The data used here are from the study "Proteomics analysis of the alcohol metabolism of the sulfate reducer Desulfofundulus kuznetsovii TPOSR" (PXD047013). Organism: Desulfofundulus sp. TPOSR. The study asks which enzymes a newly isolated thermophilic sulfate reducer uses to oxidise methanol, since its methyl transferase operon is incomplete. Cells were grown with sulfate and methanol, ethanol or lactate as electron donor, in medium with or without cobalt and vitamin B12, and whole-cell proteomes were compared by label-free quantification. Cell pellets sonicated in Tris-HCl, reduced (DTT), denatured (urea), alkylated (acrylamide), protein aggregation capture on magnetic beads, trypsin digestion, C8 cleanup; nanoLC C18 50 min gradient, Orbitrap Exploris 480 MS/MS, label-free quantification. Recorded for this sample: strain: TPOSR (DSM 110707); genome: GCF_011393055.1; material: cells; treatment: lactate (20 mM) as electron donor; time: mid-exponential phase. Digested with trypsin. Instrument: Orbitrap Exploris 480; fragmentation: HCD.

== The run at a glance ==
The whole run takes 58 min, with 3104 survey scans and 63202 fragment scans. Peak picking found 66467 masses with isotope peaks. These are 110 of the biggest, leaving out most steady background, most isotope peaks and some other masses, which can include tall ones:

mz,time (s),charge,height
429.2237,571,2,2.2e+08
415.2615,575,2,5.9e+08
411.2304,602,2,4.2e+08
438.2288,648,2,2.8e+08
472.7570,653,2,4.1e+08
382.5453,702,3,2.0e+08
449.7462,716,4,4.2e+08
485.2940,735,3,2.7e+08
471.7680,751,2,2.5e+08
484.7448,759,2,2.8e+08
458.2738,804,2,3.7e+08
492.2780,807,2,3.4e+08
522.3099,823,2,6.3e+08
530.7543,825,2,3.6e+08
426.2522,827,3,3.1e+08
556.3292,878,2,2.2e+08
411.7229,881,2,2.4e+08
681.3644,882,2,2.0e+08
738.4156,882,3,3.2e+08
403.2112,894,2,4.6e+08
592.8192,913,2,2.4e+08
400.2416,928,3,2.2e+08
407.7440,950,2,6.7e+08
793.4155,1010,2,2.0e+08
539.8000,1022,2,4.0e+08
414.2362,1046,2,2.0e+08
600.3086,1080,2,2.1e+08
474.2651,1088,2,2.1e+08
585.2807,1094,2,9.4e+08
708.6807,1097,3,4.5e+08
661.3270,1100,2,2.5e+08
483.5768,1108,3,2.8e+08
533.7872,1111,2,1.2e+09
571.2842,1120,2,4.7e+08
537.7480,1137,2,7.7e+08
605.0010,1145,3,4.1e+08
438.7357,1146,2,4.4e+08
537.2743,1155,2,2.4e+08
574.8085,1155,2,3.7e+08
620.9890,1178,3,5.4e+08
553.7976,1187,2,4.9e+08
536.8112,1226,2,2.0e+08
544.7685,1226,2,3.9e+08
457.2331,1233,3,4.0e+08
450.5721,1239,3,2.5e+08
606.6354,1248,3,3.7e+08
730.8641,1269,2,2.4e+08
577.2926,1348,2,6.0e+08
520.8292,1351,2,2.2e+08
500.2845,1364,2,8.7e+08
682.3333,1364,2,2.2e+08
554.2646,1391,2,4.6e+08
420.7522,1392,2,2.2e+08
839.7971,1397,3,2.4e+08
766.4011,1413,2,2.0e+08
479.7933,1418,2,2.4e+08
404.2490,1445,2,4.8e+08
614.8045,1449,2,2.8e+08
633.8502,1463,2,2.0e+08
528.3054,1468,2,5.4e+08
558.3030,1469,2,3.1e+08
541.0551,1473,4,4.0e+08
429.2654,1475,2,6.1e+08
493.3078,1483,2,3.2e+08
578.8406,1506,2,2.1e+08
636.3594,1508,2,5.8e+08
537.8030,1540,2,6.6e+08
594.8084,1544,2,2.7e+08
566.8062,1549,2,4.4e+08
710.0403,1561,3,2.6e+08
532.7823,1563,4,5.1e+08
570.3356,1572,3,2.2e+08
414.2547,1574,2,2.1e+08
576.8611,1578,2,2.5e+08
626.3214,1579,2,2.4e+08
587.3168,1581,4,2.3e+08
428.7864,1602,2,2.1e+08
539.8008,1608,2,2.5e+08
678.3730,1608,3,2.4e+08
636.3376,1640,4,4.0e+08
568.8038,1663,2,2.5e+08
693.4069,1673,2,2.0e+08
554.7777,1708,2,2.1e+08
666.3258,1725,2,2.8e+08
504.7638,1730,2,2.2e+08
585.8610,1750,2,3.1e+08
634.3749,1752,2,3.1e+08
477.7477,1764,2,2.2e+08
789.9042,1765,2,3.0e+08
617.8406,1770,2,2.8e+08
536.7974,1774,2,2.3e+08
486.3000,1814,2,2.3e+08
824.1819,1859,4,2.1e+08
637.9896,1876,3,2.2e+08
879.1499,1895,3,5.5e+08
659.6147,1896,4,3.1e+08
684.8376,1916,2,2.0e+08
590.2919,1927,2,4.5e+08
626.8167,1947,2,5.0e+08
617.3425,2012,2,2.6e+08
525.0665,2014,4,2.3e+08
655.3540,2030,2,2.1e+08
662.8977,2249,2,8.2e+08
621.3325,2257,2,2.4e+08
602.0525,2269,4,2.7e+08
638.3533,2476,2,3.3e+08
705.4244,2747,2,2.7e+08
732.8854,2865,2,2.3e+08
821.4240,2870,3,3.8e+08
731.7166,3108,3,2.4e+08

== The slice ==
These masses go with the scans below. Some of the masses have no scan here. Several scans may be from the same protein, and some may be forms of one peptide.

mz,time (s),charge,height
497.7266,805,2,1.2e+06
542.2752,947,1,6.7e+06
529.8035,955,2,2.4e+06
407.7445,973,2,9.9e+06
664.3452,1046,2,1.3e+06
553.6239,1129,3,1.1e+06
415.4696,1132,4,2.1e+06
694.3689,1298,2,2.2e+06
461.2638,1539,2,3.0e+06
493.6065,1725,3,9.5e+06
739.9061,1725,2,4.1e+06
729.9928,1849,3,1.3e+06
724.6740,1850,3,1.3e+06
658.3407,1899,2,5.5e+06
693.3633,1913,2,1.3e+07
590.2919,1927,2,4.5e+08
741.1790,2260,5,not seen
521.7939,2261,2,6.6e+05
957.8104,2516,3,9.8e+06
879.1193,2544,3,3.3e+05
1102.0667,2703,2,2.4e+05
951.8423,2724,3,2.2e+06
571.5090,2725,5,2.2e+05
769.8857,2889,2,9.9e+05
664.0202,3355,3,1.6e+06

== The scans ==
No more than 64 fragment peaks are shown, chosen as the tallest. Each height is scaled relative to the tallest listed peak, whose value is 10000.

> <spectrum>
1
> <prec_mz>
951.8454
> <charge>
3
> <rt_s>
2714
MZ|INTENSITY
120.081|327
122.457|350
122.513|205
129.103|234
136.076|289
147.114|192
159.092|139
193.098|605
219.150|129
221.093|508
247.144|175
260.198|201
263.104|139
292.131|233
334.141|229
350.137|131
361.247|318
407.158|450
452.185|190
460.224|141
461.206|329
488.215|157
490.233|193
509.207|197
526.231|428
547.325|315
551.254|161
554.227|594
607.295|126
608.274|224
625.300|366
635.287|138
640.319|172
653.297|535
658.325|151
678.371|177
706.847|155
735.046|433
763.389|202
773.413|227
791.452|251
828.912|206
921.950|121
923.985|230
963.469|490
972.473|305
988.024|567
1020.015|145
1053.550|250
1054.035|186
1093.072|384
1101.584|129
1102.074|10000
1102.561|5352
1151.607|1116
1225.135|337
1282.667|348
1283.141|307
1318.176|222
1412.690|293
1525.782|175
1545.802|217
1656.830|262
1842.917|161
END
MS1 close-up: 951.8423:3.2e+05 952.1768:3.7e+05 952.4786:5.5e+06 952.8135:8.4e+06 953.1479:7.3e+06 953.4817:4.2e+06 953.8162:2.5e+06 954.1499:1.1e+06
Fragment annotation:
* 147.11 = y1 +K
* 260.20 = y2 +I
* 361.25 = y3 +T
* 547.33 = y4 +W
* 678.37 = y5 +M
* 791.45 = y6 +I
* 773.41 = y13^2
* 988.02 = y18^2
* 221.09 = b2 +GY
* 292.13 = b3 +A
* 407.16 = b4 +D
* 554.23 = b5 +F
* 129.10 = y1-18
* 193.10 = a2
* 526.23 = a5
* 120.08 = immonium F
* 136.08 = immonium Y
* 159.09 = immonium W
Proposed peptides:
- GYADFIPLGASTIPLRGSEDIMWTIK as its M+2 isotope	fairly confident, 90%

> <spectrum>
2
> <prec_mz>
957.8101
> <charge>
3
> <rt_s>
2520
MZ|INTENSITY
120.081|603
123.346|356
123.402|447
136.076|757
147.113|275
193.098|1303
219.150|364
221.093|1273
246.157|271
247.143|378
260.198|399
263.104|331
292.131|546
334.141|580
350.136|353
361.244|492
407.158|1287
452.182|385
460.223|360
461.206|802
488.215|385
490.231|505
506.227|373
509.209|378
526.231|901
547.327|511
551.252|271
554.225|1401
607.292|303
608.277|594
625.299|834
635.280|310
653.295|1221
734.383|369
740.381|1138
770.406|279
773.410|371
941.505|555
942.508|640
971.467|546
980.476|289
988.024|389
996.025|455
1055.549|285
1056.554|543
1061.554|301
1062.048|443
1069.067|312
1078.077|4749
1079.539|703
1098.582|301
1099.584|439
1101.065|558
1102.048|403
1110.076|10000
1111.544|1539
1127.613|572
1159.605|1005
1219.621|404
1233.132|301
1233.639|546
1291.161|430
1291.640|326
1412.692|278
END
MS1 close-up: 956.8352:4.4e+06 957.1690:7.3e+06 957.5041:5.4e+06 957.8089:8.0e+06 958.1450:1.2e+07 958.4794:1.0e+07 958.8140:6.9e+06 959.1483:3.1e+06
Fragment annotation:
* 147.11 = y1 +K
* 260.20 = y2 +I
* 361.24 = y3 +T
* 547.33 = y4 +W
* 773.41 = y13^2
* 988.02 = y18^2
* 1110.08 = y20^2 +PM(+15.99)
* 1159.61 = y21^2 +V
* 1233.13 = y22^2 +F
* 221.09 = b2 +GY
* 292.13 = b3 +A
* 407.16 = b4 +D
* 554.23 = b5 +F
* 653.30 = b6 +V
* 1101.07 = y20-18^2
* 635.28 = b6-18
* 193.10 = a2
* 526.23 = a5
* 625.30 = a6
* 219.15 = internal-FV-28
* 247.14 = internal-FV
* 263.10 = internal-DF
* 334.14 = internal-ADF
* 350.14 = internal-YAD
* 120.08 = immonium F
* 136.08 = immonium Y
* 1233.64 = y22^2 13C
Proposed peptides:
- GYADFVPM(+15.99)GASTIPLRGSEDIMWTIK	fairly confident, 85%
- GYADFVPMGASTIPLRGSEDIM(+15.99)WTIK	doubtful, 5%

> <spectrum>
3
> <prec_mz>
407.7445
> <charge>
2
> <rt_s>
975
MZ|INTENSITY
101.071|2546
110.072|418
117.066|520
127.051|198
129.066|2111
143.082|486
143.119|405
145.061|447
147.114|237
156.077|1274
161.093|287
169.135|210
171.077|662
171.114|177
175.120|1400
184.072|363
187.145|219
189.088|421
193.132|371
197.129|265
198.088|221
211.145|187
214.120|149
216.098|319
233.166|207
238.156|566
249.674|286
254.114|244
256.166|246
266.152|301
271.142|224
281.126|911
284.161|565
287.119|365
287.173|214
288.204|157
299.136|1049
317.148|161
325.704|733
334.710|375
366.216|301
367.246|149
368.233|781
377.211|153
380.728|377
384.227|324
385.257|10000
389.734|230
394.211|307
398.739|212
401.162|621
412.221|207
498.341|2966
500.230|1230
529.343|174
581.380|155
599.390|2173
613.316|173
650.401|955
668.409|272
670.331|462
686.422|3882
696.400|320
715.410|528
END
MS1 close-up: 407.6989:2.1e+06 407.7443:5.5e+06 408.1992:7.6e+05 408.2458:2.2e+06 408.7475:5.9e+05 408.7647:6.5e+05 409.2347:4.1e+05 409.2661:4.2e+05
Fragment annotation:
* 175.12 = y1 +R
* 288.20 = y2 +L
* 385.26 = y3 +P
* 498.34 = y4 +I
* 249.67 = y4^2
* 599.39 = y5 +T
* 686.42 = y6 +S
* 129.07 = b2 +GA
* 216.10 = b3 +S
* 317.15 = b4 +T
* 367.25 = y3-18
* 368.23 = y3-17
* 581.38 = y5-18
* 668.41 = y6-18
* 334.71 = y6-18^2
* 198.09 = b3-18
* 299.14 = b4-18
* 412.22 = b5-18
* 101.07 = a2
* 398.74 = p-18^2
* 161.09 = internal-ST-28
* 171.08 = internal-ST-18
* 189.09 = internal-ST
* 211.15 = internal-IP
Proposed peptides:
- GASTIPLR	confident, 99%

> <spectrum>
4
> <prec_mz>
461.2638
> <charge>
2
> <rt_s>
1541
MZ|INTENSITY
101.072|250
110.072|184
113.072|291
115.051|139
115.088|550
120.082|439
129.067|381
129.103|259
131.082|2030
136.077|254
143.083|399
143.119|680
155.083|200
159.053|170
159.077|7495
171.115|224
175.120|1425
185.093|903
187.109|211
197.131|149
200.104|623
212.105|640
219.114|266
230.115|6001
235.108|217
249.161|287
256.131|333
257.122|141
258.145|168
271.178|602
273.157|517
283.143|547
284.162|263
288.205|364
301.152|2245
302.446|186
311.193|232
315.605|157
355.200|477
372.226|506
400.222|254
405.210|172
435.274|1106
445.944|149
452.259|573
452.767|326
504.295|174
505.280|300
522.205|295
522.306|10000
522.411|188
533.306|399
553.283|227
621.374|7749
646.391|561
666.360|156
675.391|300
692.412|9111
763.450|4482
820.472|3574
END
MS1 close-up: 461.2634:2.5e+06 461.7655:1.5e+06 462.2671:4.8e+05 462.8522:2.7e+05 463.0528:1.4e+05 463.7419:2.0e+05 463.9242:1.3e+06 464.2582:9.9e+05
Fragment annotation:
* 175.12 = y1 +R
* 288.21 = y2 +L
* 435.27 = y3 +F
* 522.31 = y4 +S
* 621.37 = y5 +V
* 311.19 = y5^2
* 692.41 = y6 +A
* 763.45 = y7 +A
* 820.47 = y8 +G
* 159.08 = b2 +TG
* 230.12 = b3 +A
* 301.15 = b4 +A
* 400.22 = b5 +V
* 271.18 = y2-17
* 504.30 = y4-18
* 505.28 = y4-17
* 675.39 = y6-17
* 212.11 = b3-18
* 283.14 = b4-18
* 131.08 = a2
* 273.16 = a4
* 372.23 = a5
* 452.26 = p-18^2
* 101.07 = internal-GA-28
* 115.09 = internal-AA-28
* 129.07 = internal-GA
* 143.08 = internal-AA
* 143.12 = internal-AV-28
* 171.12 = internal-AV
* 187.11 = internal-VS
* 200.10 = internal-GAA
* 235.11 = internal-SF
* 258.15 = internal-AVS
* 120.08 = immonium F
Proposed peptides:
- TGAAVSFLR	confident, 99%

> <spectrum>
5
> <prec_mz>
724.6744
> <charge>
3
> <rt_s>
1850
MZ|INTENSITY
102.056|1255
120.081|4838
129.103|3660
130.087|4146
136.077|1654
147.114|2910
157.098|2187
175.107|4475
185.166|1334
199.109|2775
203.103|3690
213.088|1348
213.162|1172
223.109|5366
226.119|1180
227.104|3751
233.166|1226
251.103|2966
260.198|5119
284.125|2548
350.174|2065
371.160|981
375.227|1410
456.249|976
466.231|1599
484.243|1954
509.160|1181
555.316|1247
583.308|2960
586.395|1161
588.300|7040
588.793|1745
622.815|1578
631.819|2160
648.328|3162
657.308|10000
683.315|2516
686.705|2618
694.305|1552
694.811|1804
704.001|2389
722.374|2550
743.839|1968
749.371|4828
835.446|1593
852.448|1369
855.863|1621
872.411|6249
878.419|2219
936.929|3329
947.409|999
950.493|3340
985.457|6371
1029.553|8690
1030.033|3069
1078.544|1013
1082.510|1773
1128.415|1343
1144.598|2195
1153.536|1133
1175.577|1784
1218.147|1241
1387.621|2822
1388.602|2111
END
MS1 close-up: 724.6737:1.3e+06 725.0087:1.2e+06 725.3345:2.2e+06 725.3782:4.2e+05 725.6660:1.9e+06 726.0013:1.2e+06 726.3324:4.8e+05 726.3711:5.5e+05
Fragment annotation:
* 147.11 = y1 +K
* 260.20 = y2 +L
* 375.23 = y3 +D
* 648.33 = y6 +GTD
* 749.37 = y7 +T
* 878.42 = y8 +E
* 1082.51 = y10 +GF
* 1153.54 = y11 +A
* 1387.62 = y13 +PD(+21.98)
* 694.31 = y13^2
* 743.84 = y14^2 +V
* 872.41 = y17^2 +GSI
* 936.93 = y18^2 +E
* 985.46 = y19^2 +P
* 657.31 = y19^3
* 203.10 = b2 +TT
* 129.10 = y1-18
* 130.09 = y1-17
* 175.11 = a2
* 284.13 = internal-PEG
* 371.16 = internal-PEGS
* 484.24 = internal-PEGSI
* 583.31 = internal-PEGSIV
* 102.06 = immonium E
* 120.08 = immonium F
* 694.81 = y13^2 13C
Proposed peptides:
- TTPEGSIVPDAGFETGTDDLK with a sodium ion in place of a proton (+21.982 Da) (unlocalised)	fairly confident, 90%

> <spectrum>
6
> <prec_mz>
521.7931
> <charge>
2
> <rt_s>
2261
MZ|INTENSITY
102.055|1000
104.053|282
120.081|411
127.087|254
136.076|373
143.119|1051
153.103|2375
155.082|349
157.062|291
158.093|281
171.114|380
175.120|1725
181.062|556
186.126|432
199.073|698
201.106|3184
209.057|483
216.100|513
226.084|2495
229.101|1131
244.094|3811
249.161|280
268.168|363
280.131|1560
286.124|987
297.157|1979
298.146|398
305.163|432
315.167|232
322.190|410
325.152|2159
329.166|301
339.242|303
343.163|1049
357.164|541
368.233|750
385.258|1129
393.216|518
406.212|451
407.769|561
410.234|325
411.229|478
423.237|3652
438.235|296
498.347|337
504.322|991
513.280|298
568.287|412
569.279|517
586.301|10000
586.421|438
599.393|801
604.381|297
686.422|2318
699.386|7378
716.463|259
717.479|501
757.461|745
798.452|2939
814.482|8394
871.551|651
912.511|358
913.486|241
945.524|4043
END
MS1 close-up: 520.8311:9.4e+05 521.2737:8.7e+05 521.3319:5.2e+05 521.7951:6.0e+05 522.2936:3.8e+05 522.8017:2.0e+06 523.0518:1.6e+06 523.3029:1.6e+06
Compared with scan 3, this peptide measures about 228.10 Da heavier. The peaks in common include that scan's y1, y3, y4, y5 and y6. Moved by the same mass: that scan's b2 to 357.16 (b4 here).
Fragment annotation:
* 175.12 = y1 +R
* 385.26 = y3 +PL
* 498.35 = y4 +I
* 599.39 = y5 +T
* 686.42 = y6 +S
* 757.46 = y7 +A
* 814.48 = y8 +G
* 945.52 = y9 +M
* 229.10 = b2 +PM
* 286.12 = b3 +G
* 357.16 = b4 +A
* 158.09 = y1-17
* 368.23 = y3-17
* 201.11 = a2
* 329.17 = a4
* 513.28 = p-17^2
* 216.10 = internal-GAS
* 104.05 = immonium M
Proposed peptides:
- PMGASTIPLR	confident, 99%

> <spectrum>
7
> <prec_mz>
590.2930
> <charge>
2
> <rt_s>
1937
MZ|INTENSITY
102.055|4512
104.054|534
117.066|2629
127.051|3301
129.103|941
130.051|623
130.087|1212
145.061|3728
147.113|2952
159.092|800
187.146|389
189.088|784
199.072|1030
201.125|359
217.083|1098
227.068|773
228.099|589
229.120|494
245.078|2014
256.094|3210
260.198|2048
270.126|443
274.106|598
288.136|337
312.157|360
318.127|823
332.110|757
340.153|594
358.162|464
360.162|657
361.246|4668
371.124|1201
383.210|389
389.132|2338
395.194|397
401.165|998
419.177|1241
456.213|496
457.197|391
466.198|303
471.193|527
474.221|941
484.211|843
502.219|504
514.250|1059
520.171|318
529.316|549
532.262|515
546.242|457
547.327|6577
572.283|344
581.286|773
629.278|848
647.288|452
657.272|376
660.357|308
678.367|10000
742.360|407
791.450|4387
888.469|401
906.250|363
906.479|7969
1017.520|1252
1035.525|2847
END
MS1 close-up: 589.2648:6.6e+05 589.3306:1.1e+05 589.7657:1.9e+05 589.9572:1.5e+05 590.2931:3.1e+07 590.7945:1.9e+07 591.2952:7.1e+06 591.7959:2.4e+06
Against scan 2, the neutral mass is about 1691.84 Da lighter. Recurring here: scan 2's y1, y2, y3 and y4.
Fragment annotation:
* 147.11 = y1 +K
* 260.20 = y2 +I
* 361.25 = y3 +T
* 547.33 = y4 +W
* 678.37 = y5 +M
* 791.45 = y6 +I
* 906.48 = y7 +D
* 1035.53 = y8 +E
* 145.06 = b2 +GS
* 274.11 = b3 +E
* 389.13 = b4 +D
* 502.22 = b5 +I
* 129.10 = y1-18
* 130.09 = y1-17
* 529.32 = y4-18
* 660.36 = y5-18
* 888.47 = y7-18
* 1017.52 = y8-18
* 127.05 = b2-18
* 256.09 = b3-18
* 371.12 = b4-18
* 484.21 = b5-18
* 117.07 = a2
* 474.22 = a5
* 581.29 = p-18^2
* 189.09 = internal-SE-28
* 199.07 = internal-SE-18
* 201.13 = internal-DI-28
* 217.08 = internal-SE
* 227.07 = internal-ED-18
* 229.12 = internal-DI
* 245.08 = internal-ED
* 270.13 = internal-WT-18
* 288.14 = internal-WT
* 318.13 = internal-MW
* 332.11 = internal-SED
* 340.15 = internal-EDI-18
* 358.16 = internal-EDI
* 360.16 = internal-DIM
* 401.17 = internal-MWT-18
* 419.18 = internal-MWT
* 532.26 = internal-IMWT
* 546.24 = internal-DIMW
* 102.06 = immonium E
* 104.05 = immonium M
* 159.09 = immonium W
Proposed peptides:
- GSEDIMWTIK	confident, 99%

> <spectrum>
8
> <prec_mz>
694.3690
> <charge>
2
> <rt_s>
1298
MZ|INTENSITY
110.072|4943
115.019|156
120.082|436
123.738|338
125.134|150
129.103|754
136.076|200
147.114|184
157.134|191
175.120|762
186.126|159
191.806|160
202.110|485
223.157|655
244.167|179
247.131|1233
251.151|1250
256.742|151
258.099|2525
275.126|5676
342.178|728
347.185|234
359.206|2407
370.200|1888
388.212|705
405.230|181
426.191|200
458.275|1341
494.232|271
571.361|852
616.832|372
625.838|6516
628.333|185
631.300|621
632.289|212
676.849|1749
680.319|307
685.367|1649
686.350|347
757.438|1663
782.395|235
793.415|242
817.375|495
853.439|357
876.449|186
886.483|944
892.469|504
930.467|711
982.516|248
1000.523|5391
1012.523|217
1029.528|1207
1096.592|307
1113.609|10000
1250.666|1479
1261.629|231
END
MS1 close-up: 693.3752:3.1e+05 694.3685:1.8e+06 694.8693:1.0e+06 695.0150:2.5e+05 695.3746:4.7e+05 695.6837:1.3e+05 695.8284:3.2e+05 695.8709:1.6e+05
Fragment annotation:
* 175.12 = y1 +R
* 359.21 = y3 +PS
* 458.28 = y4 +V
* 571.36 = y5 +I
* 757.44 = y6 +W
* 886.48 = y7 +E
* 1000.52 = y8 +N
* 1113.61 = y9 +L
* 1250.67 = y10 +H
* 625.84 = y10^2
* 275.13 = b2 +HH
* 388.21 = b3 +L
* 631.30 = b5 +NE
* 817.38 = b6 +W
* 930.47 = b7 +I
* 1029.53 = b8 +V
* 342.18 = y3-17
* 982.52 = y8-18
* 1096.59 = y9-17
* 616.83 = y10-18^2
* 370.20 = b3-18
* 247.13 = a2
* 685.37 = p-18^2
* 223.16 = internal-HL-28
* 251.15 = internal-HL
* 110.07 = immonium H
Proposed peptides:
- HHLNEWIVPSR	confident, 99%

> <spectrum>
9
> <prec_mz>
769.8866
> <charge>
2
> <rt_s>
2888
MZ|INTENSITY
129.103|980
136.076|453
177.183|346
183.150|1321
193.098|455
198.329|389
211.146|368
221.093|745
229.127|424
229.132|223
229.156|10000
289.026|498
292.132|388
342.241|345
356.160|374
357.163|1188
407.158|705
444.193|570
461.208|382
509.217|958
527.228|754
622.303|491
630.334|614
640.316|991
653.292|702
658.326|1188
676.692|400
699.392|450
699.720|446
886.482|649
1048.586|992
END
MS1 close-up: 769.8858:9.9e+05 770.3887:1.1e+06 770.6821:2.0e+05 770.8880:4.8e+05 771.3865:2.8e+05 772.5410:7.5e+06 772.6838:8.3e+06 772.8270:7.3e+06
Relative to scan 2, this peptide measures about 1332.65 Da lighter. The peaks in common include scan 2's b2, b3, b4 and b6.
Fragment annotation:
* 229.16 = y2 +PL
* 342.24 = y3 +I
* 886.48 = y9
* 221.09 = b2 +GY
* 292.13 = b3 +A
* 407.16 = b4 +D
* 653.29 = b6 +FV
* 211.15 = y2-18
* 193.10 = a2
* 357.16 = internal-PMGA
* 444.19 = internal-PMGAS
* 136.08 = immonium Y
Proposed peptides:
- GYADFVPMGASTIPL	fairly confident, 90%

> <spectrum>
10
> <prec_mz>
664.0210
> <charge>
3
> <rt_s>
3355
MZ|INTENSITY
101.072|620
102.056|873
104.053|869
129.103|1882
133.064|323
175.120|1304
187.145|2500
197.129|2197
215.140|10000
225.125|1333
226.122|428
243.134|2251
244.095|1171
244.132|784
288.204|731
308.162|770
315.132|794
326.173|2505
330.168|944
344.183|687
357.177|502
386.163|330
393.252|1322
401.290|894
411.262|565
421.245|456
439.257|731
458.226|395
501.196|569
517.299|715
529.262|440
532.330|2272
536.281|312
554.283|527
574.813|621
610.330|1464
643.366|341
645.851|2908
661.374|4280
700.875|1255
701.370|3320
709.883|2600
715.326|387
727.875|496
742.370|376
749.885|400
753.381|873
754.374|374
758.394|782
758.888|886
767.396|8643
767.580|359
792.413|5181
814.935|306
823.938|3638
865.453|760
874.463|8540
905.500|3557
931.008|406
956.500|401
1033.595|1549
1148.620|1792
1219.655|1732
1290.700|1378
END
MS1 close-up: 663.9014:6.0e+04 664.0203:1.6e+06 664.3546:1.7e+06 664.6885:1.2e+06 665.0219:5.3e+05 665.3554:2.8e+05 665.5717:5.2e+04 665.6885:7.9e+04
Fragment annotation: nothing assigned
Proposed peptides: unassigned

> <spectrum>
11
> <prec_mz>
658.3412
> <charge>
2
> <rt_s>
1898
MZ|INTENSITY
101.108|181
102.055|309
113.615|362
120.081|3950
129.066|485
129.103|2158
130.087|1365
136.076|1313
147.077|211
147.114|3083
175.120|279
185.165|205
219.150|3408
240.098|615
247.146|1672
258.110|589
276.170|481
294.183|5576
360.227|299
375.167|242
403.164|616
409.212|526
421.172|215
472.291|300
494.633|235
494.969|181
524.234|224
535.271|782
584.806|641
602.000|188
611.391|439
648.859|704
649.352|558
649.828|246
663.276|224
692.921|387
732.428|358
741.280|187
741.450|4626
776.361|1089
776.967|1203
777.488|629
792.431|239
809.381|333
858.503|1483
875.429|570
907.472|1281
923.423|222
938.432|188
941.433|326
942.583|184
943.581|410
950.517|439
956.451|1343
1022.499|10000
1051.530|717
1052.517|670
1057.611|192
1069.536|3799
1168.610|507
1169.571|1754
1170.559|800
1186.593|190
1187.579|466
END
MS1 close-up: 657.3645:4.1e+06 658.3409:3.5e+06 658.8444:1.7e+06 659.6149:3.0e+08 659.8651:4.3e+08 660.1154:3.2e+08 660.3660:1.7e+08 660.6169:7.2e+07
Fragment annotation:
* 147.11 = y1 +K
* 294.18 = y2 +F
* 409.21 = y3 +D
* 524.23 = y4 +D
* 809.38 = y6 +RE
* 956.45 = y7 +F
* 1069.54 = y8 +L
* 535.27 = y8^2
* 1168.61 = y9 +V
* 584.81 = y9^2
* 247.15 = b2 +FV
* 360.23 = b3 +L
* 907.47 = b7
* 1022.50 = b8 +D
* 1169.57 = b9 +F
* 129.10 = y1-18
* 130.09 = y1-17
* 276.17 = y2-18
* 938.43 = y7-18
* 1051.53 = y8-18
* 1052.52 = y8-17
* 219.15 = a2
* 649.83 = p-17^2
* 101.11 = immonium K
* 102.06 = immonium E
* 120.08 = immonium F
Proposed peptides:
- FVLFREDDFK	confident, 99%

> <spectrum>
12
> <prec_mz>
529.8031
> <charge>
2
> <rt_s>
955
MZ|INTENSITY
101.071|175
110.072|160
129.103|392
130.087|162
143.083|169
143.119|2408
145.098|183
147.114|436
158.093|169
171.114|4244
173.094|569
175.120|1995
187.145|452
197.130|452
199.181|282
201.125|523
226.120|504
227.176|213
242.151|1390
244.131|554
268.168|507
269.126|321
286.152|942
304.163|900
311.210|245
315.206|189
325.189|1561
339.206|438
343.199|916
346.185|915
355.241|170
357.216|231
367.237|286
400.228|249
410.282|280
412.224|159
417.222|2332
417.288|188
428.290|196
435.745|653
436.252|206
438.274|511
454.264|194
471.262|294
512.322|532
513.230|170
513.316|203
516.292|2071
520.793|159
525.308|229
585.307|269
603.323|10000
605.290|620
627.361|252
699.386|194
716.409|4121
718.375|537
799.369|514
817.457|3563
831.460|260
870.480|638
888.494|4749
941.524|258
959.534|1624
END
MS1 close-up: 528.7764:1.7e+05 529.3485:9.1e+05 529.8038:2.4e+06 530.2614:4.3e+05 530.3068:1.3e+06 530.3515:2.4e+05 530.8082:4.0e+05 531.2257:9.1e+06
Fragment annotation:
* 175.12 = y1 +R
* 346.19 = y3 +GN
* 417.22 = y4 +A
* 516.29 = y5 +V
* 603.32 = y6 +S
* 716.41 = y7 +I
* 817.46 = y8 +T
* 888.49 = y9 +A
* 959.53 = y10 +A
* 171.11 = b2 +VA
* 242.15 = b3 +A
* 343.20 = b4 +T
* 158.09 = y1-17
* 699.39 = y7-17
* 400.23 = y8-18^2
* 870.48 = y9-18
* 435.75 = y9-18^2
* 941.52 = y10-18
* 471.26 = y10-18^2
* 325.19 = b4-18
* 438.27 = b5-18
* 525.31 = b6-18
* 143.12 = a2
* 315.21 = a4
* 520.79 = p-18^2
* 143.08 = internal-AA
* 145.10 = internal-AT-28
* 173.09 = internal-AT
* 201.13 = internal-IS
* 226.12 = internal-AAT-18
* 244.13 = internal-AAT
* 357.22 = internal-AATI
Proposed peptides:
- VAATISVAGNR	confident, 99%

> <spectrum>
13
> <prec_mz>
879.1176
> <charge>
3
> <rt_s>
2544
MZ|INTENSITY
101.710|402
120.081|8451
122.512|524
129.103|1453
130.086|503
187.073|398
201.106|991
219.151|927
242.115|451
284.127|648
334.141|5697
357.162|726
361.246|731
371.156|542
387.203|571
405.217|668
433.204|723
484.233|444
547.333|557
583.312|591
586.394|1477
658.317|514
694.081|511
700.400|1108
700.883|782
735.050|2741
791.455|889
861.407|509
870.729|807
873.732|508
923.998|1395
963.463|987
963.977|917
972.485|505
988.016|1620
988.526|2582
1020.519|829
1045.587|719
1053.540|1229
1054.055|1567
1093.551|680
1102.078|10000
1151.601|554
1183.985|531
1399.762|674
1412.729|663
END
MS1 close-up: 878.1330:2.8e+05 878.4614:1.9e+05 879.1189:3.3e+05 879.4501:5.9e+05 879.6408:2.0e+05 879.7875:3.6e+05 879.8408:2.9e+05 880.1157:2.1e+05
Relative to scan 7, the neutral mass is about 1455.76 Da heavier. Recurring here: that scan's y3, y4 and y6.
Fragment annotation:
* 361.25 = y3 +TIK
* 547.33 = y4 +W
* 791.46 = y6 +IM
* 924.00 = y16^2
* 988.02 = y18^2 +GA
* 1053.54 = y19^2 +M
* 1102.08 = y20^2 +P
* 1151.60 = y21^2 +V
* 187.07 = b2 +AD
* 334.14 = b3 +F
* 433.20 = b4 +V
* 129.10 = y1-18
* 130.09 = y1-17
* 1093.55 = y20-17^2
* 405.22 = a4
* 357.16 = internal-PMGA
* 120.08 = immonium F
* 988.53 = y18^2 13C
Proposed peptides:
- ADFVPMGASTIPLRGSEDIMWTIK	fairly confident, 90%

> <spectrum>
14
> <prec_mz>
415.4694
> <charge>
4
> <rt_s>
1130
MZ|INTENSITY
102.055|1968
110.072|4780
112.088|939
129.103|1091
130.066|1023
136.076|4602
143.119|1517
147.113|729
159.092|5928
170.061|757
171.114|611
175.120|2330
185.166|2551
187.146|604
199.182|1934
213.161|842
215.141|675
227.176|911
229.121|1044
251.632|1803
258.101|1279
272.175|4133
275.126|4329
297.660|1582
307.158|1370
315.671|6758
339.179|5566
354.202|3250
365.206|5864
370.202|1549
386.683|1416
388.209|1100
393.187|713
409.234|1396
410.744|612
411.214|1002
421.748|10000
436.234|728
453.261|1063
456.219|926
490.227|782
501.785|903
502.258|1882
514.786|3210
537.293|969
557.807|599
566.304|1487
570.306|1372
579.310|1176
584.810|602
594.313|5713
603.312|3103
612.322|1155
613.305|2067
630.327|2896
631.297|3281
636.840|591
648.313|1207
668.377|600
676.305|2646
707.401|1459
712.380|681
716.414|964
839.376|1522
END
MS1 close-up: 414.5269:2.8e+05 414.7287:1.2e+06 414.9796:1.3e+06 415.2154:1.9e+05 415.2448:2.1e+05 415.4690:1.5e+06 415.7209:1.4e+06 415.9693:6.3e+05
Compared with scan 8, this peptide measures about 271.13 Da heavier. Recurring here: that scan's b2, b3, b5 and y1.
Fragment annotation:
* 175.12 = y1 +R
* 315.67 = y5^2
* 365.21 = y6^2 +V
* 421.75 = y7^2 +I
* 514.79 = y8^2 +W
* 579.31 = y9^2 +E
* 275.13 = b2 +HH
* 388.21 = b3 +L
* 502.26 = b4 +N
* 251.63 = b4^2
* 631.30 = b5 +E
* 612.32 = y5-18
* 613.31 = y5-17
* 307.16 = y5-17^2
* 712.38 = y6-17
* 570.31 = y9-18^2
* 370.20 = b3-18
* 411.21 = p-17^4
* 185.17 = internal-IV-28
* 213.16 = internal-IV
* 456.22 = internal-PSRD
* 102.06 = immonium E
* 110.07 = immonium H
* 112.09 = immonium R-17
* 159.09 = immonium W
Proposed peptides:
- HHLNEWIVPSRDR	confident, 99%

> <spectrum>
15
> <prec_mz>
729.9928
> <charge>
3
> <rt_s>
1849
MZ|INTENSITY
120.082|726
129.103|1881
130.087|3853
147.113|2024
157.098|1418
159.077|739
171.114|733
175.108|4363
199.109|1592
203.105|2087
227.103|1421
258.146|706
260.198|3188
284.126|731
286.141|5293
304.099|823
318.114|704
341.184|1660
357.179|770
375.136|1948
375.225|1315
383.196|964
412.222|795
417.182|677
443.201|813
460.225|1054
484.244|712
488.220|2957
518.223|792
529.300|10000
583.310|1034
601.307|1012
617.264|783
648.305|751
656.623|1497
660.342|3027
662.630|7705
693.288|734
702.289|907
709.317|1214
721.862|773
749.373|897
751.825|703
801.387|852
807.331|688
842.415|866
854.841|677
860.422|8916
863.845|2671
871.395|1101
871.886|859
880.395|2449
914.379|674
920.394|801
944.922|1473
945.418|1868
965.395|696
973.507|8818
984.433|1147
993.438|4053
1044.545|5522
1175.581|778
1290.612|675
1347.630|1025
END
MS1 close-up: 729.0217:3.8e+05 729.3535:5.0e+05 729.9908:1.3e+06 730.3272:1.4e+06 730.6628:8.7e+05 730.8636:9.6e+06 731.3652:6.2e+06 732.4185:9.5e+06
Fragment annotation:
* 147.11 = y1 +K
* 260.20 = y2 +L
* 375.23 = y3 +D
* 749.37 = y7
* 702.29 = y13^2
* 751.83 = y14^2 +V
* 880.40 = y17^2 +GSI
* 944.92 = y18^2 +E
* 993.44 = y19^2 +P
* 662.63 = y19^3
* 203.11 = b2 +TT
* 129.10 = y1-18
* 130.09 = y1-17
* 693.29 = y13-18^2
* 871.40 = y17-18^2
* 871.89 = y17-17^2
* 984.43 = y19-18^2
* 175.11 = a2
* 258.15 = internal-GSI
* 284.13 = internal-PEG
* 484.24 = internal-PEGSI
* 583.31 = internal-PEGSIV
* 120.08 = immonium F
* 945.42 = y18^2 13C
Proposed peptides:
- TTPEGSIVPDAGFETGTDDLK with a calcium ion in place of two protons (+37.947 Da); the site is not settled	tentative, 40%

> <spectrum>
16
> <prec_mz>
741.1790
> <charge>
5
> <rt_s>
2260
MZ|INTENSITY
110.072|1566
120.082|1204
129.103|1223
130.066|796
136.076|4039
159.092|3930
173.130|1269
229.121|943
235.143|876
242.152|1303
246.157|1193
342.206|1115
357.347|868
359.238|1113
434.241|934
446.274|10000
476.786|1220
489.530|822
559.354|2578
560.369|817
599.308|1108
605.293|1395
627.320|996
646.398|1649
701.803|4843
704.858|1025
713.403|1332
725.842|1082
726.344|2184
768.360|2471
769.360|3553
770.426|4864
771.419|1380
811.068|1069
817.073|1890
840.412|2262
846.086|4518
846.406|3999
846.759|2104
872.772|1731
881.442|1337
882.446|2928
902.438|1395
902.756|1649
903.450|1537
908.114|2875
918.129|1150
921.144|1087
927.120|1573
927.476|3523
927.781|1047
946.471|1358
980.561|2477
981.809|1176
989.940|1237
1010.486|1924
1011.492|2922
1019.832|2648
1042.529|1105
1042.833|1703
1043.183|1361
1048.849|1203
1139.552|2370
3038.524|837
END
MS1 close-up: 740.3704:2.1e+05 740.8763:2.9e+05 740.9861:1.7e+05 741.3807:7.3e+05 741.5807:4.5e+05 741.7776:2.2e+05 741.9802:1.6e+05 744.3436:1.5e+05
Fragment annotation:
* 246.16 = y2 +AR
* 359.24 = y3 +L
* 446.27 = y4 +S
* 559.35 = y5 +L
* 646.40 = y6 +S
* 704.86 = y12^2
* 882.45 = y15^2 +ELL
* 817.07 = y22^3
* 846.09 = y23^3 +S
* 908.11 = y24^3 +W
* 713.40 = b6
* 770.43 = b7 +G
* 434.24 = b8^2 +P
* 980.56 = b9 +I
* 811.07 = b22^3
* 872.77 = b24^3 +NA
* 927.12 = b25^3 +Y
* 627.32 = y11-18^2
* 903.45 = b17-18^2
* 235.14 = a2
* 110.07 = immonium H
* 136.08 = immonium Y
* 159.09 = immonium W
Proposed peptides:
- YVIHTVGPIWSGGNRGEDELLHNAYYNSLSLAR	confident, 99%
Probable second peptide in the scan: IDLQELYEETAR [z=2] - b2 229.12, b3 342.21, b5 599.31, y5 605.29, y6 768.36, y7 881.44, y8 1010.49

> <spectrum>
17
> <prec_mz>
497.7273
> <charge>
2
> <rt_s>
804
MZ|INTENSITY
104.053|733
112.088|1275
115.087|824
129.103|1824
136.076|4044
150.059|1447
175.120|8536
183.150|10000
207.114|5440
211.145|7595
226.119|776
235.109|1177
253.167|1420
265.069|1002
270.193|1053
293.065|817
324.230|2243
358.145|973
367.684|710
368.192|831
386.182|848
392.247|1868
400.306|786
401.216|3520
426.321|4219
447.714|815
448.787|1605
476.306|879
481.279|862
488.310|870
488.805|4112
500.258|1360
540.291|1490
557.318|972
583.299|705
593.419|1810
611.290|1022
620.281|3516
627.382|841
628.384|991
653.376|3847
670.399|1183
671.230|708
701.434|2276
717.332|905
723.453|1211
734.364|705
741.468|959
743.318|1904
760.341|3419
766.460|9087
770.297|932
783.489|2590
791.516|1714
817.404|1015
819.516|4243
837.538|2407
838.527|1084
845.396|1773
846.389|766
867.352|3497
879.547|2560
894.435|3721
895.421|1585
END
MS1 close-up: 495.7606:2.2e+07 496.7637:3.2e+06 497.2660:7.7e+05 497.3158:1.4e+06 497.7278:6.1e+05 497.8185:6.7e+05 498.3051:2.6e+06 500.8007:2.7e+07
Fragment annotation:
* 150.06 = y1 +M
* 760.34 = y6
* 235.11 = b2 +AY
* 620.28 = b5 +NRD
* 717.33 = b6 +P
* 845.40 = b7 +Q
* 358.15 = y3-17
* 743.32 = y6-17
* 207.11 = a2
* 817.40 = a7
* 104.05 = immonium M
* 112.09 = immonium R-17
* 136.08 = immonium Y
Proposed peptides:
- AYNRDPQM	tentative, 45%

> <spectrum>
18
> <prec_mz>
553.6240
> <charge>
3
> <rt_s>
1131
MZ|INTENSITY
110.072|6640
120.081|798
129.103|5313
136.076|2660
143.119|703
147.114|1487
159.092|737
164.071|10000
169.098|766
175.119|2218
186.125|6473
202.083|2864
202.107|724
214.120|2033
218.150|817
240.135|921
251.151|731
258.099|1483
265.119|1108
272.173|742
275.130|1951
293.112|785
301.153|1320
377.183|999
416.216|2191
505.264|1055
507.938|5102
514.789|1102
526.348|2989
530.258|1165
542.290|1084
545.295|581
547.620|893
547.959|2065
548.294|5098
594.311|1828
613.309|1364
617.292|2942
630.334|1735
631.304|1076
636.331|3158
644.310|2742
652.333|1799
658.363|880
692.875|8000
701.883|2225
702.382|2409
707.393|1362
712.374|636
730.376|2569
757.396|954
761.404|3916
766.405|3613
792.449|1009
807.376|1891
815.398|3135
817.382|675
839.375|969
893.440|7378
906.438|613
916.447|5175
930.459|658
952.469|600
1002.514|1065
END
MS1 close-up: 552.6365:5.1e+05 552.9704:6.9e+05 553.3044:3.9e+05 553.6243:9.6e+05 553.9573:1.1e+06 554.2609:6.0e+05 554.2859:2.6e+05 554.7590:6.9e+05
Same neutral mass as scan 14, in a different charge state and at about the same time. Recurring here: scan 14's b2, b5, y1 and y8^2.
Fragment annotation:
* 175.12 = y1 +R
* 630.33 = y5
* 514.79 = y8^2 +WIV
* 636.33 = y10^2 +NE
* 692.88 = y11^2 +L
* 761.40 = y12^2 +H
* 507.94 = y12^3
* 275.13 = b2 +HH
* 631.30 = b5 +LNE
* 817.38 = b6 +W
* 930.46 = b7 +I
* 613.31 = y5-17
* 712.37 = y6-17
* 547.62 = p-18^3
* 547.96 = p-17^3
* 110.07 = immonium H
* 159.09 = immonium W
Proposed peptides:
- HHLNEWIVPSRDR	confident, 99%
Probable second peptide in the scan: NVYLSPEER [z=2] - b2 214.12, b3 377.18, y4 530.26, y5 617.29, y6 730.38, y7 893.44

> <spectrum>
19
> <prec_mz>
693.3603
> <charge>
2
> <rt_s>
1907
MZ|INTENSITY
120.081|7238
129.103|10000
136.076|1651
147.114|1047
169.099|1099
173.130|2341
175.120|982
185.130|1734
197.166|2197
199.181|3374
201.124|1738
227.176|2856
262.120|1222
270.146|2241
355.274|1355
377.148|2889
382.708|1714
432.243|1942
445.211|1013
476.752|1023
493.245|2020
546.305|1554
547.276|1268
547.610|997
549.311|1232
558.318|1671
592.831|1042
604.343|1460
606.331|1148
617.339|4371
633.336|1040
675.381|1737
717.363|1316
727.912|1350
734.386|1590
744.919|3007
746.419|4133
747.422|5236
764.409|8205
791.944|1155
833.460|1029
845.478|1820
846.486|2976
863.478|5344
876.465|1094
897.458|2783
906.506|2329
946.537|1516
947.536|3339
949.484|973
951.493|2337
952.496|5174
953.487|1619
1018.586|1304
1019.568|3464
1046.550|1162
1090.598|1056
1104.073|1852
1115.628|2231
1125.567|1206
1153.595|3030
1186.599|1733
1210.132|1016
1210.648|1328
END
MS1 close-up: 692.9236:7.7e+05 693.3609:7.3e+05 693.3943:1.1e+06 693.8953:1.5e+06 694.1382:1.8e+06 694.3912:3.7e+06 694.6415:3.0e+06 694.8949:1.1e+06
Fragment annotation:
* 175.12 = y1 +R
* 951.49 = y9
* 201.12 = b2 +SI
* 270.15 = b3-18
* 173.13 = a2
* 120.08 = immonium F
* 136.08 = immonium Y
Proposed peptides:
- SISFPSISTGAYR	doubtful, 30%
Probable second peptide in the scan: KIIIVDTTLRDGEQTAGVVFANREK [z=4] - y1 147.11, y5 617.34, y6 764.41, y7 863.48, y9 1019.57, y10 1090.60

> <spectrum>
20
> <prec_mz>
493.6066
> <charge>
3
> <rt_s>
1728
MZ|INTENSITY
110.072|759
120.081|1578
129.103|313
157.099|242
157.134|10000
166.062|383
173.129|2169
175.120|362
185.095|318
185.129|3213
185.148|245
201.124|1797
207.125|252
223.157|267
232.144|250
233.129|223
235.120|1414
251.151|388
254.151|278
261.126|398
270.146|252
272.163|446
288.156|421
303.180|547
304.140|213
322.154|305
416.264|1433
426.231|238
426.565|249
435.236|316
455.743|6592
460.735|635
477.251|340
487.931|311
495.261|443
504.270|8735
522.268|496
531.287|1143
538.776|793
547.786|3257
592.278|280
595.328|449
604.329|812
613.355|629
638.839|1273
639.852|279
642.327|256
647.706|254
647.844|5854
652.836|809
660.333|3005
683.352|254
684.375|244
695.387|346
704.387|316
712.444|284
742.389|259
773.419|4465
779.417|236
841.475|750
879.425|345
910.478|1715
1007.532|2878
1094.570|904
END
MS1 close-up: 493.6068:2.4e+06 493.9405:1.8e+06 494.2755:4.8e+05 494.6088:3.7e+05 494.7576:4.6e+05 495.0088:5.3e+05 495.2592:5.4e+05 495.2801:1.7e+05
Fragment annotation:
* 175.12 = y1 +R
* 232.14 = y2 +G
* 303.18 = y3 +A
* 416.26 = y4 +L
* 531.29 = y5 +D
* 660.33 = y6 +E
* 773.42 = y7 +L
* 910.48 = y8 +H
* 455.74 = y8^2
* 1007.53 = y9 +P
* 504.27 = y9^2
* 1094.57 = y10 +S
* 547.79 = y10^2
* 604.33 = y11^2 +L
* 647.84 = y12^2 +S
* 704.39 = y13^2 +L
* 185.13 = b2 +AL
* 272.16 = b3 +S
* 642.33 = y6-18
* 322.15 = y6-17^2
* 495.26 = y9-18^2
* 538.78 = y10-18^2
* 595.33 = y11-18^2
* 638.84 = y12-18^2
* 695.39 = y13-18^2
* 254.15 = b3-18
* 157.13 = a2
* 487.93 = p-17^3
* 173.13 = internal-LS-28
* 201.12 = internal-LS
* 207.13 = internal-PH-28
* 223.16 = internal-HL-28
* 235.12 = internal-PH
* 251.15 = internal-HL
* 270.15 = internal-SLS-18
* 288.16 = internal-SLS
* 435.24 = internal-LSPH
* 477.25 = internal-PHLE
* 592.28 = internal-PHLED
* 110.07 = immonium H
Proposed peptides:
- ALSLSPHLEDLAGR	confident, 99%

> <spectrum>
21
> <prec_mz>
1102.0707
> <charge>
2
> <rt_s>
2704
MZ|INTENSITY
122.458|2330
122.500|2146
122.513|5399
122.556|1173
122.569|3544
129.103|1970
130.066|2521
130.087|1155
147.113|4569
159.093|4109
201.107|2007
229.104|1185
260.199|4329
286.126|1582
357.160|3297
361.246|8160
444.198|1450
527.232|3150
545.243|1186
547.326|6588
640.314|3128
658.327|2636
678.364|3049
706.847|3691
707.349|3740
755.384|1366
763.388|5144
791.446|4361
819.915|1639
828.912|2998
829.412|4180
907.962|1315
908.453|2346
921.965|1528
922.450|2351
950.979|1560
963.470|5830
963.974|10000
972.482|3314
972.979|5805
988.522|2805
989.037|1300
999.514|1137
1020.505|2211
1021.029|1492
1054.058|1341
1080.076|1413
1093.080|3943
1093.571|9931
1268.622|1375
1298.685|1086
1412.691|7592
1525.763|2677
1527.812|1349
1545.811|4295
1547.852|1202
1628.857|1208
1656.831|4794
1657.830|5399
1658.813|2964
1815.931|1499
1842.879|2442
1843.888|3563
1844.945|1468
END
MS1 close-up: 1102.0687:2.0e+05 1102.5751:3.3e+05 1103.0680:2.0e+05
Against scan 13, this peptide measures about 432.20 Da lighter. Shared peaks include scan 13's y3, y4 and y6.
Fragment annotation:
* 147.11 = y1 +K
* 260.20 = y2 +I
* 361.25 = y3 +T
* 547.33 = y4 +W
* 678.36 = y5 +M
* 791.45 = y6 +I
* 1545.81 = y13
* 229.10 = b2 +PM
* 286.13 = b3 +G
* 357.16 = b4 +A
* 444.20 = b5 +S
* 545.24 = b6 +T
* 658.33 = b7 +I
* 755.38 = b8 +P
* 1412.69 = b14
* 706.85 = b14^2
* 1525.76 = b15 +I
* 763.39 = b15^2
* 1656.83 = b16 +M
* 828.91 = b16^2
* 1842.88 = b17 +W
* 921.97 = b17^2
* 972.48 = b18^2 +T
* 129.10 = y1-18
* 130.09 = y1-17
* 1527.81 = y13-18
* 950.98 = y17-17^2
* 527.23 = b6-18
* 640.31 = b7-18
* 819.92 = b16-18^2
* 963.47 = b18-18^2
* 963.97 = b18-17^2
* 1020.51 = b19-17^2
* 201.11 = a2
* 1093.08 = p-18^2
* 1093.57 = p-17^2
* 159.09 = immonium W
* 707.35 = b14^2 13C
* 829.41 = b16^2 13C
* 972.98 = b18^2 13C
* 1657.83 = b16 13C
* 1843.89 = b17 13C
Proposed peptides:
- PMGASTIPLRGSEDIMWTIK	confident, 99%

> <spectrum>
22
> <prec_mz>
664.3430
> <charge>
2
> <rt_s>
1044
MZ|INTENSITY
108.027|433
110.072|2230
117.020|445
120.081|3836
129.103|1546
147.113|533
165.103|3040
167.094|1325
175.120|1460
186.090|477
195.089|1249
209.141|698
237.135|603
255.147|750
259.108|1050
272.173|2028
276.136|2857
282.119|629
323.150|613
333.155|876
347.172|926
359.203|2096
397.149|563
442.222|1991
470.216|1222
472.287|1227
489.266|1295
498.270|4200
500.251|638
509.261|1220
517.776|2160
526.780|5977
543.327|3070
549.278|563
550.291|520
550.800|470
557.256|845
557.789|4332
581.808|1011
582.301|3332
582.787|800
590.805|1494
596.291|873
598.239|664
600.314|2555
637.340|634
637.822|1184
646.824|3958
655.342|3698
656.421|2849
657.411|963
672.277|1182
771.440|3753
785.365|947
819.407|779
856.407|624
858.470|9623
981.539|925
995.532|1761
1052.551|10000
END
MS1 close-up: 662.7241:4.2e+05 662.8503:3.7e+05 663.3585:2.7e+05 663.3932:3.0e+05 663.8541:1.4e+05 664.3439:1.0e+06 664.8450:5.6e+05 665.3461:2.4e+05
Fragment annotation:
* 175.12 = y1 +R
* 272.17 = y2 +P
* 359.20 = y3 +S
* 472.29 = y4 +L
* 543.33 = y5 +A
* 771.44 = y7 +DI
* 858.47 = y8 +S
* 995.53 = y9 +H
* 498.27 = y9^2
* 1052.55 = y10 +G
* 526.78 = y10^2
* 590.81 = y11^2 +Q
* 276.14 = b2 +FQ
* 333.16 = b3 +G
* 470.22 = b4 +H
* 672.28 = b6 +SD
* 785.37 = b7 +I
* 856.41 = b8 +A
* 255.15 = y2-17
* 489.27 = y9-18^2
* 517.78 = y10-18^2
* 581.81 = y11-18^2
* 582.30 = y11-17^2
* 259.11 = b2-17
* 442.22 = a4
* 655.34 = p-18^2
* 167.09 = internal-GH-28
* 186.09 = internal-QG
* 195.09 = internal-GH
* 282.12 = internal-GHS
* 323.15 = internal-QGH
* 397.15 = internal-GHSD
* 110.07 = immonium H
* 120.08 = immonium F
Proposed peptides:
- FQGHSDIALSPR	confident, 99%

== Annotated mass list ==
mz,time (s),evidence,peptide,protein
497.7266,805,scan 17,AYNRDPQM (only a guess),"Dissimilatory adenylylsulfate reductase beta subunit (A0A1M6L4Y0), if the peptide is right"
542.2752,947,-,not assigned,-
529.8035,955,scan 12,VAATISVAGNR,Multimeric flavodoxin WrbA (A0A1M6CGB7)
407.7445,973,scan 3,GASTIPLR,Dissimilatory adenylylsulfate reductase beta subunit (A0A1M6L4Y0)
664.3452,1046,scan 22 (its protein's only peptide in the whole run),FQGHSDIALSPR,cobC (rests on one peptide)
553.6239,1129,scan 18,HHLNEWIVPSRDR,Multimeric flavodoxin WrbA (A0A1M6CGB7)
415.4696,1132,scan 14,HHLNEWIVPSRDR,Multimeric flavodoxin WrbA (A0A1M6CGB7)
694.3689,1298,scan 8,HHLNEWIVPSR,Multimeric flavodoxin WrbA (A0A1M6CGB7)
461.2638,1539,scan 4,TGAAVSFLR,Multimeric flavodoxin WrbA (A0A1M6CGB7)
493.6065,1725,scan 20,ALSLSPHLEDLAGR,Multimeric flavodoxin WrbA (A0A1M6CGB7)
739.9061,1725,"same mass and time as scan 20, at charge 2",ALSLSPHLEDLAGR,Multimeric flavodoxin WrbA (A0A1M6CGB7)
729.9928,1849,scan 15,TTPEGSIVPDAGFETGTDDLK with a calcium ion in place of two protons (+37.947 Da) (unlocalised) (only a guess),"Dissimilatory adenylylsulfate reductase beta subunit (A0A1M6L4Y0), if the peptide is right"
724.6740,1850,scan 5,"TTPEGSIVPDAGFETGTDDLK and a sodium ion in place of a proton (+21.982 Da), position not fixed by the fragments",Dissimilatory adenylylsulfate reductase beta subunit (A0A1M6L4Y0)
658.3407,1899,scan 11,FVLFREDDFK,O-acetyl-ADP-ribose deacetylase (A0A6N7IUC8)
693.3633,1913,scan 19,SISFPSISTGAYR (only a guess),"O-acetyl-ADP-ribose deacetylase (A0A6N7IUC8), if the peptide is right"
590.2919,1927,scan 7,GSEDIMWTIK,Dissimilatory adenylylsulfate reductase beta subunit (A0A1M6L4Y0)
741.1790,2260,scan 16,YVIHTVGPIWSGGNRGEDELLHNAYYNSLSLAR,O-acetyl-ADP-ribose deacetylase (A0A6N7IUC8)
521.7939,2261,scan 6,PMGASTIPLR,Dissimilatory adenylylsulfate reductase beta subunit (A0A1M6L4Y0)
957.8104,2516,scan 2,GYADFVPM(+15.99)GASTIPLRGSEDIMWTIK (site uncertain),Dissimilatory adenylylsulfate reductase beta subunit (A0A1M6L4Y0)
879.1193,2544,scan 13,ADFVPMGASTIPLRGSEDIMWTIK,Dissimilatory adenylylsulfate reductase beta subunit (A0A1M6L4Y0)
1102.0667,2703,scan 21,PMGASTIPLRGSEDIMWTIK,Dissimilatory adenylylsulfate reductase beta subunit (A0A1M6L4Y0)
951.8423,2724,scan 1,GYADFIPLGASTIPLRGSEDIMWTIK as its M+2 isotope,a variant or close relative of Dissimilatory adenylylsulfate reductase beta subunit (A0A1M6L4Y0)
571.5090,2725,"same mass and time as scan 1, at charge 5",GYADFIPLGASTIPLRGSEDIMWTIK as its M+2 isotope,a variant or close relative of Dissimilatory adenylylsulfate reductase beta subunit (A0A1M6L4Y0)
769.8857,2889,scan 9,GYADFVPMGASTIPL,Dissimilatory adenylylsulfate reductase beta subunit (A0A1M6L4Y0)
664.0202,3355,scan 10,not assigned,-

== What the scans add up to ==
- Scans 1, 2, 3, 5, 6, 7, 9, 13 and 21: 9 peptides of Dissimilatory adenylylsulfate reductase beta subunit (SAMN02745219_03057, A0A1M6L4Y0, Desulfofundulus thermosubterraneus) or of its close relatives. Scans 15 and 17 may belong here too.
- Scans 4, 8, 12, 14, 18 and 20: 5 peptides of Multimeric flavodoxin WrbA (SAMN02745219_00671, A0A1M6CGB7, Desulfofundulus thermosubterraneus). These scans cover residues 31-39, 102-115, 118-128 and 253-265 of its 282 residues.
- Scans 11 and 16: 2 peptides of O-acetyl-ADP-ribose deacetylase (GFC01_14830, A0A6N7IUC8, Desulfofundulus thermobenzoicus). These scans cover residues 82-114 and 161-170 of its 185 residues. Scan 19 may belong here too.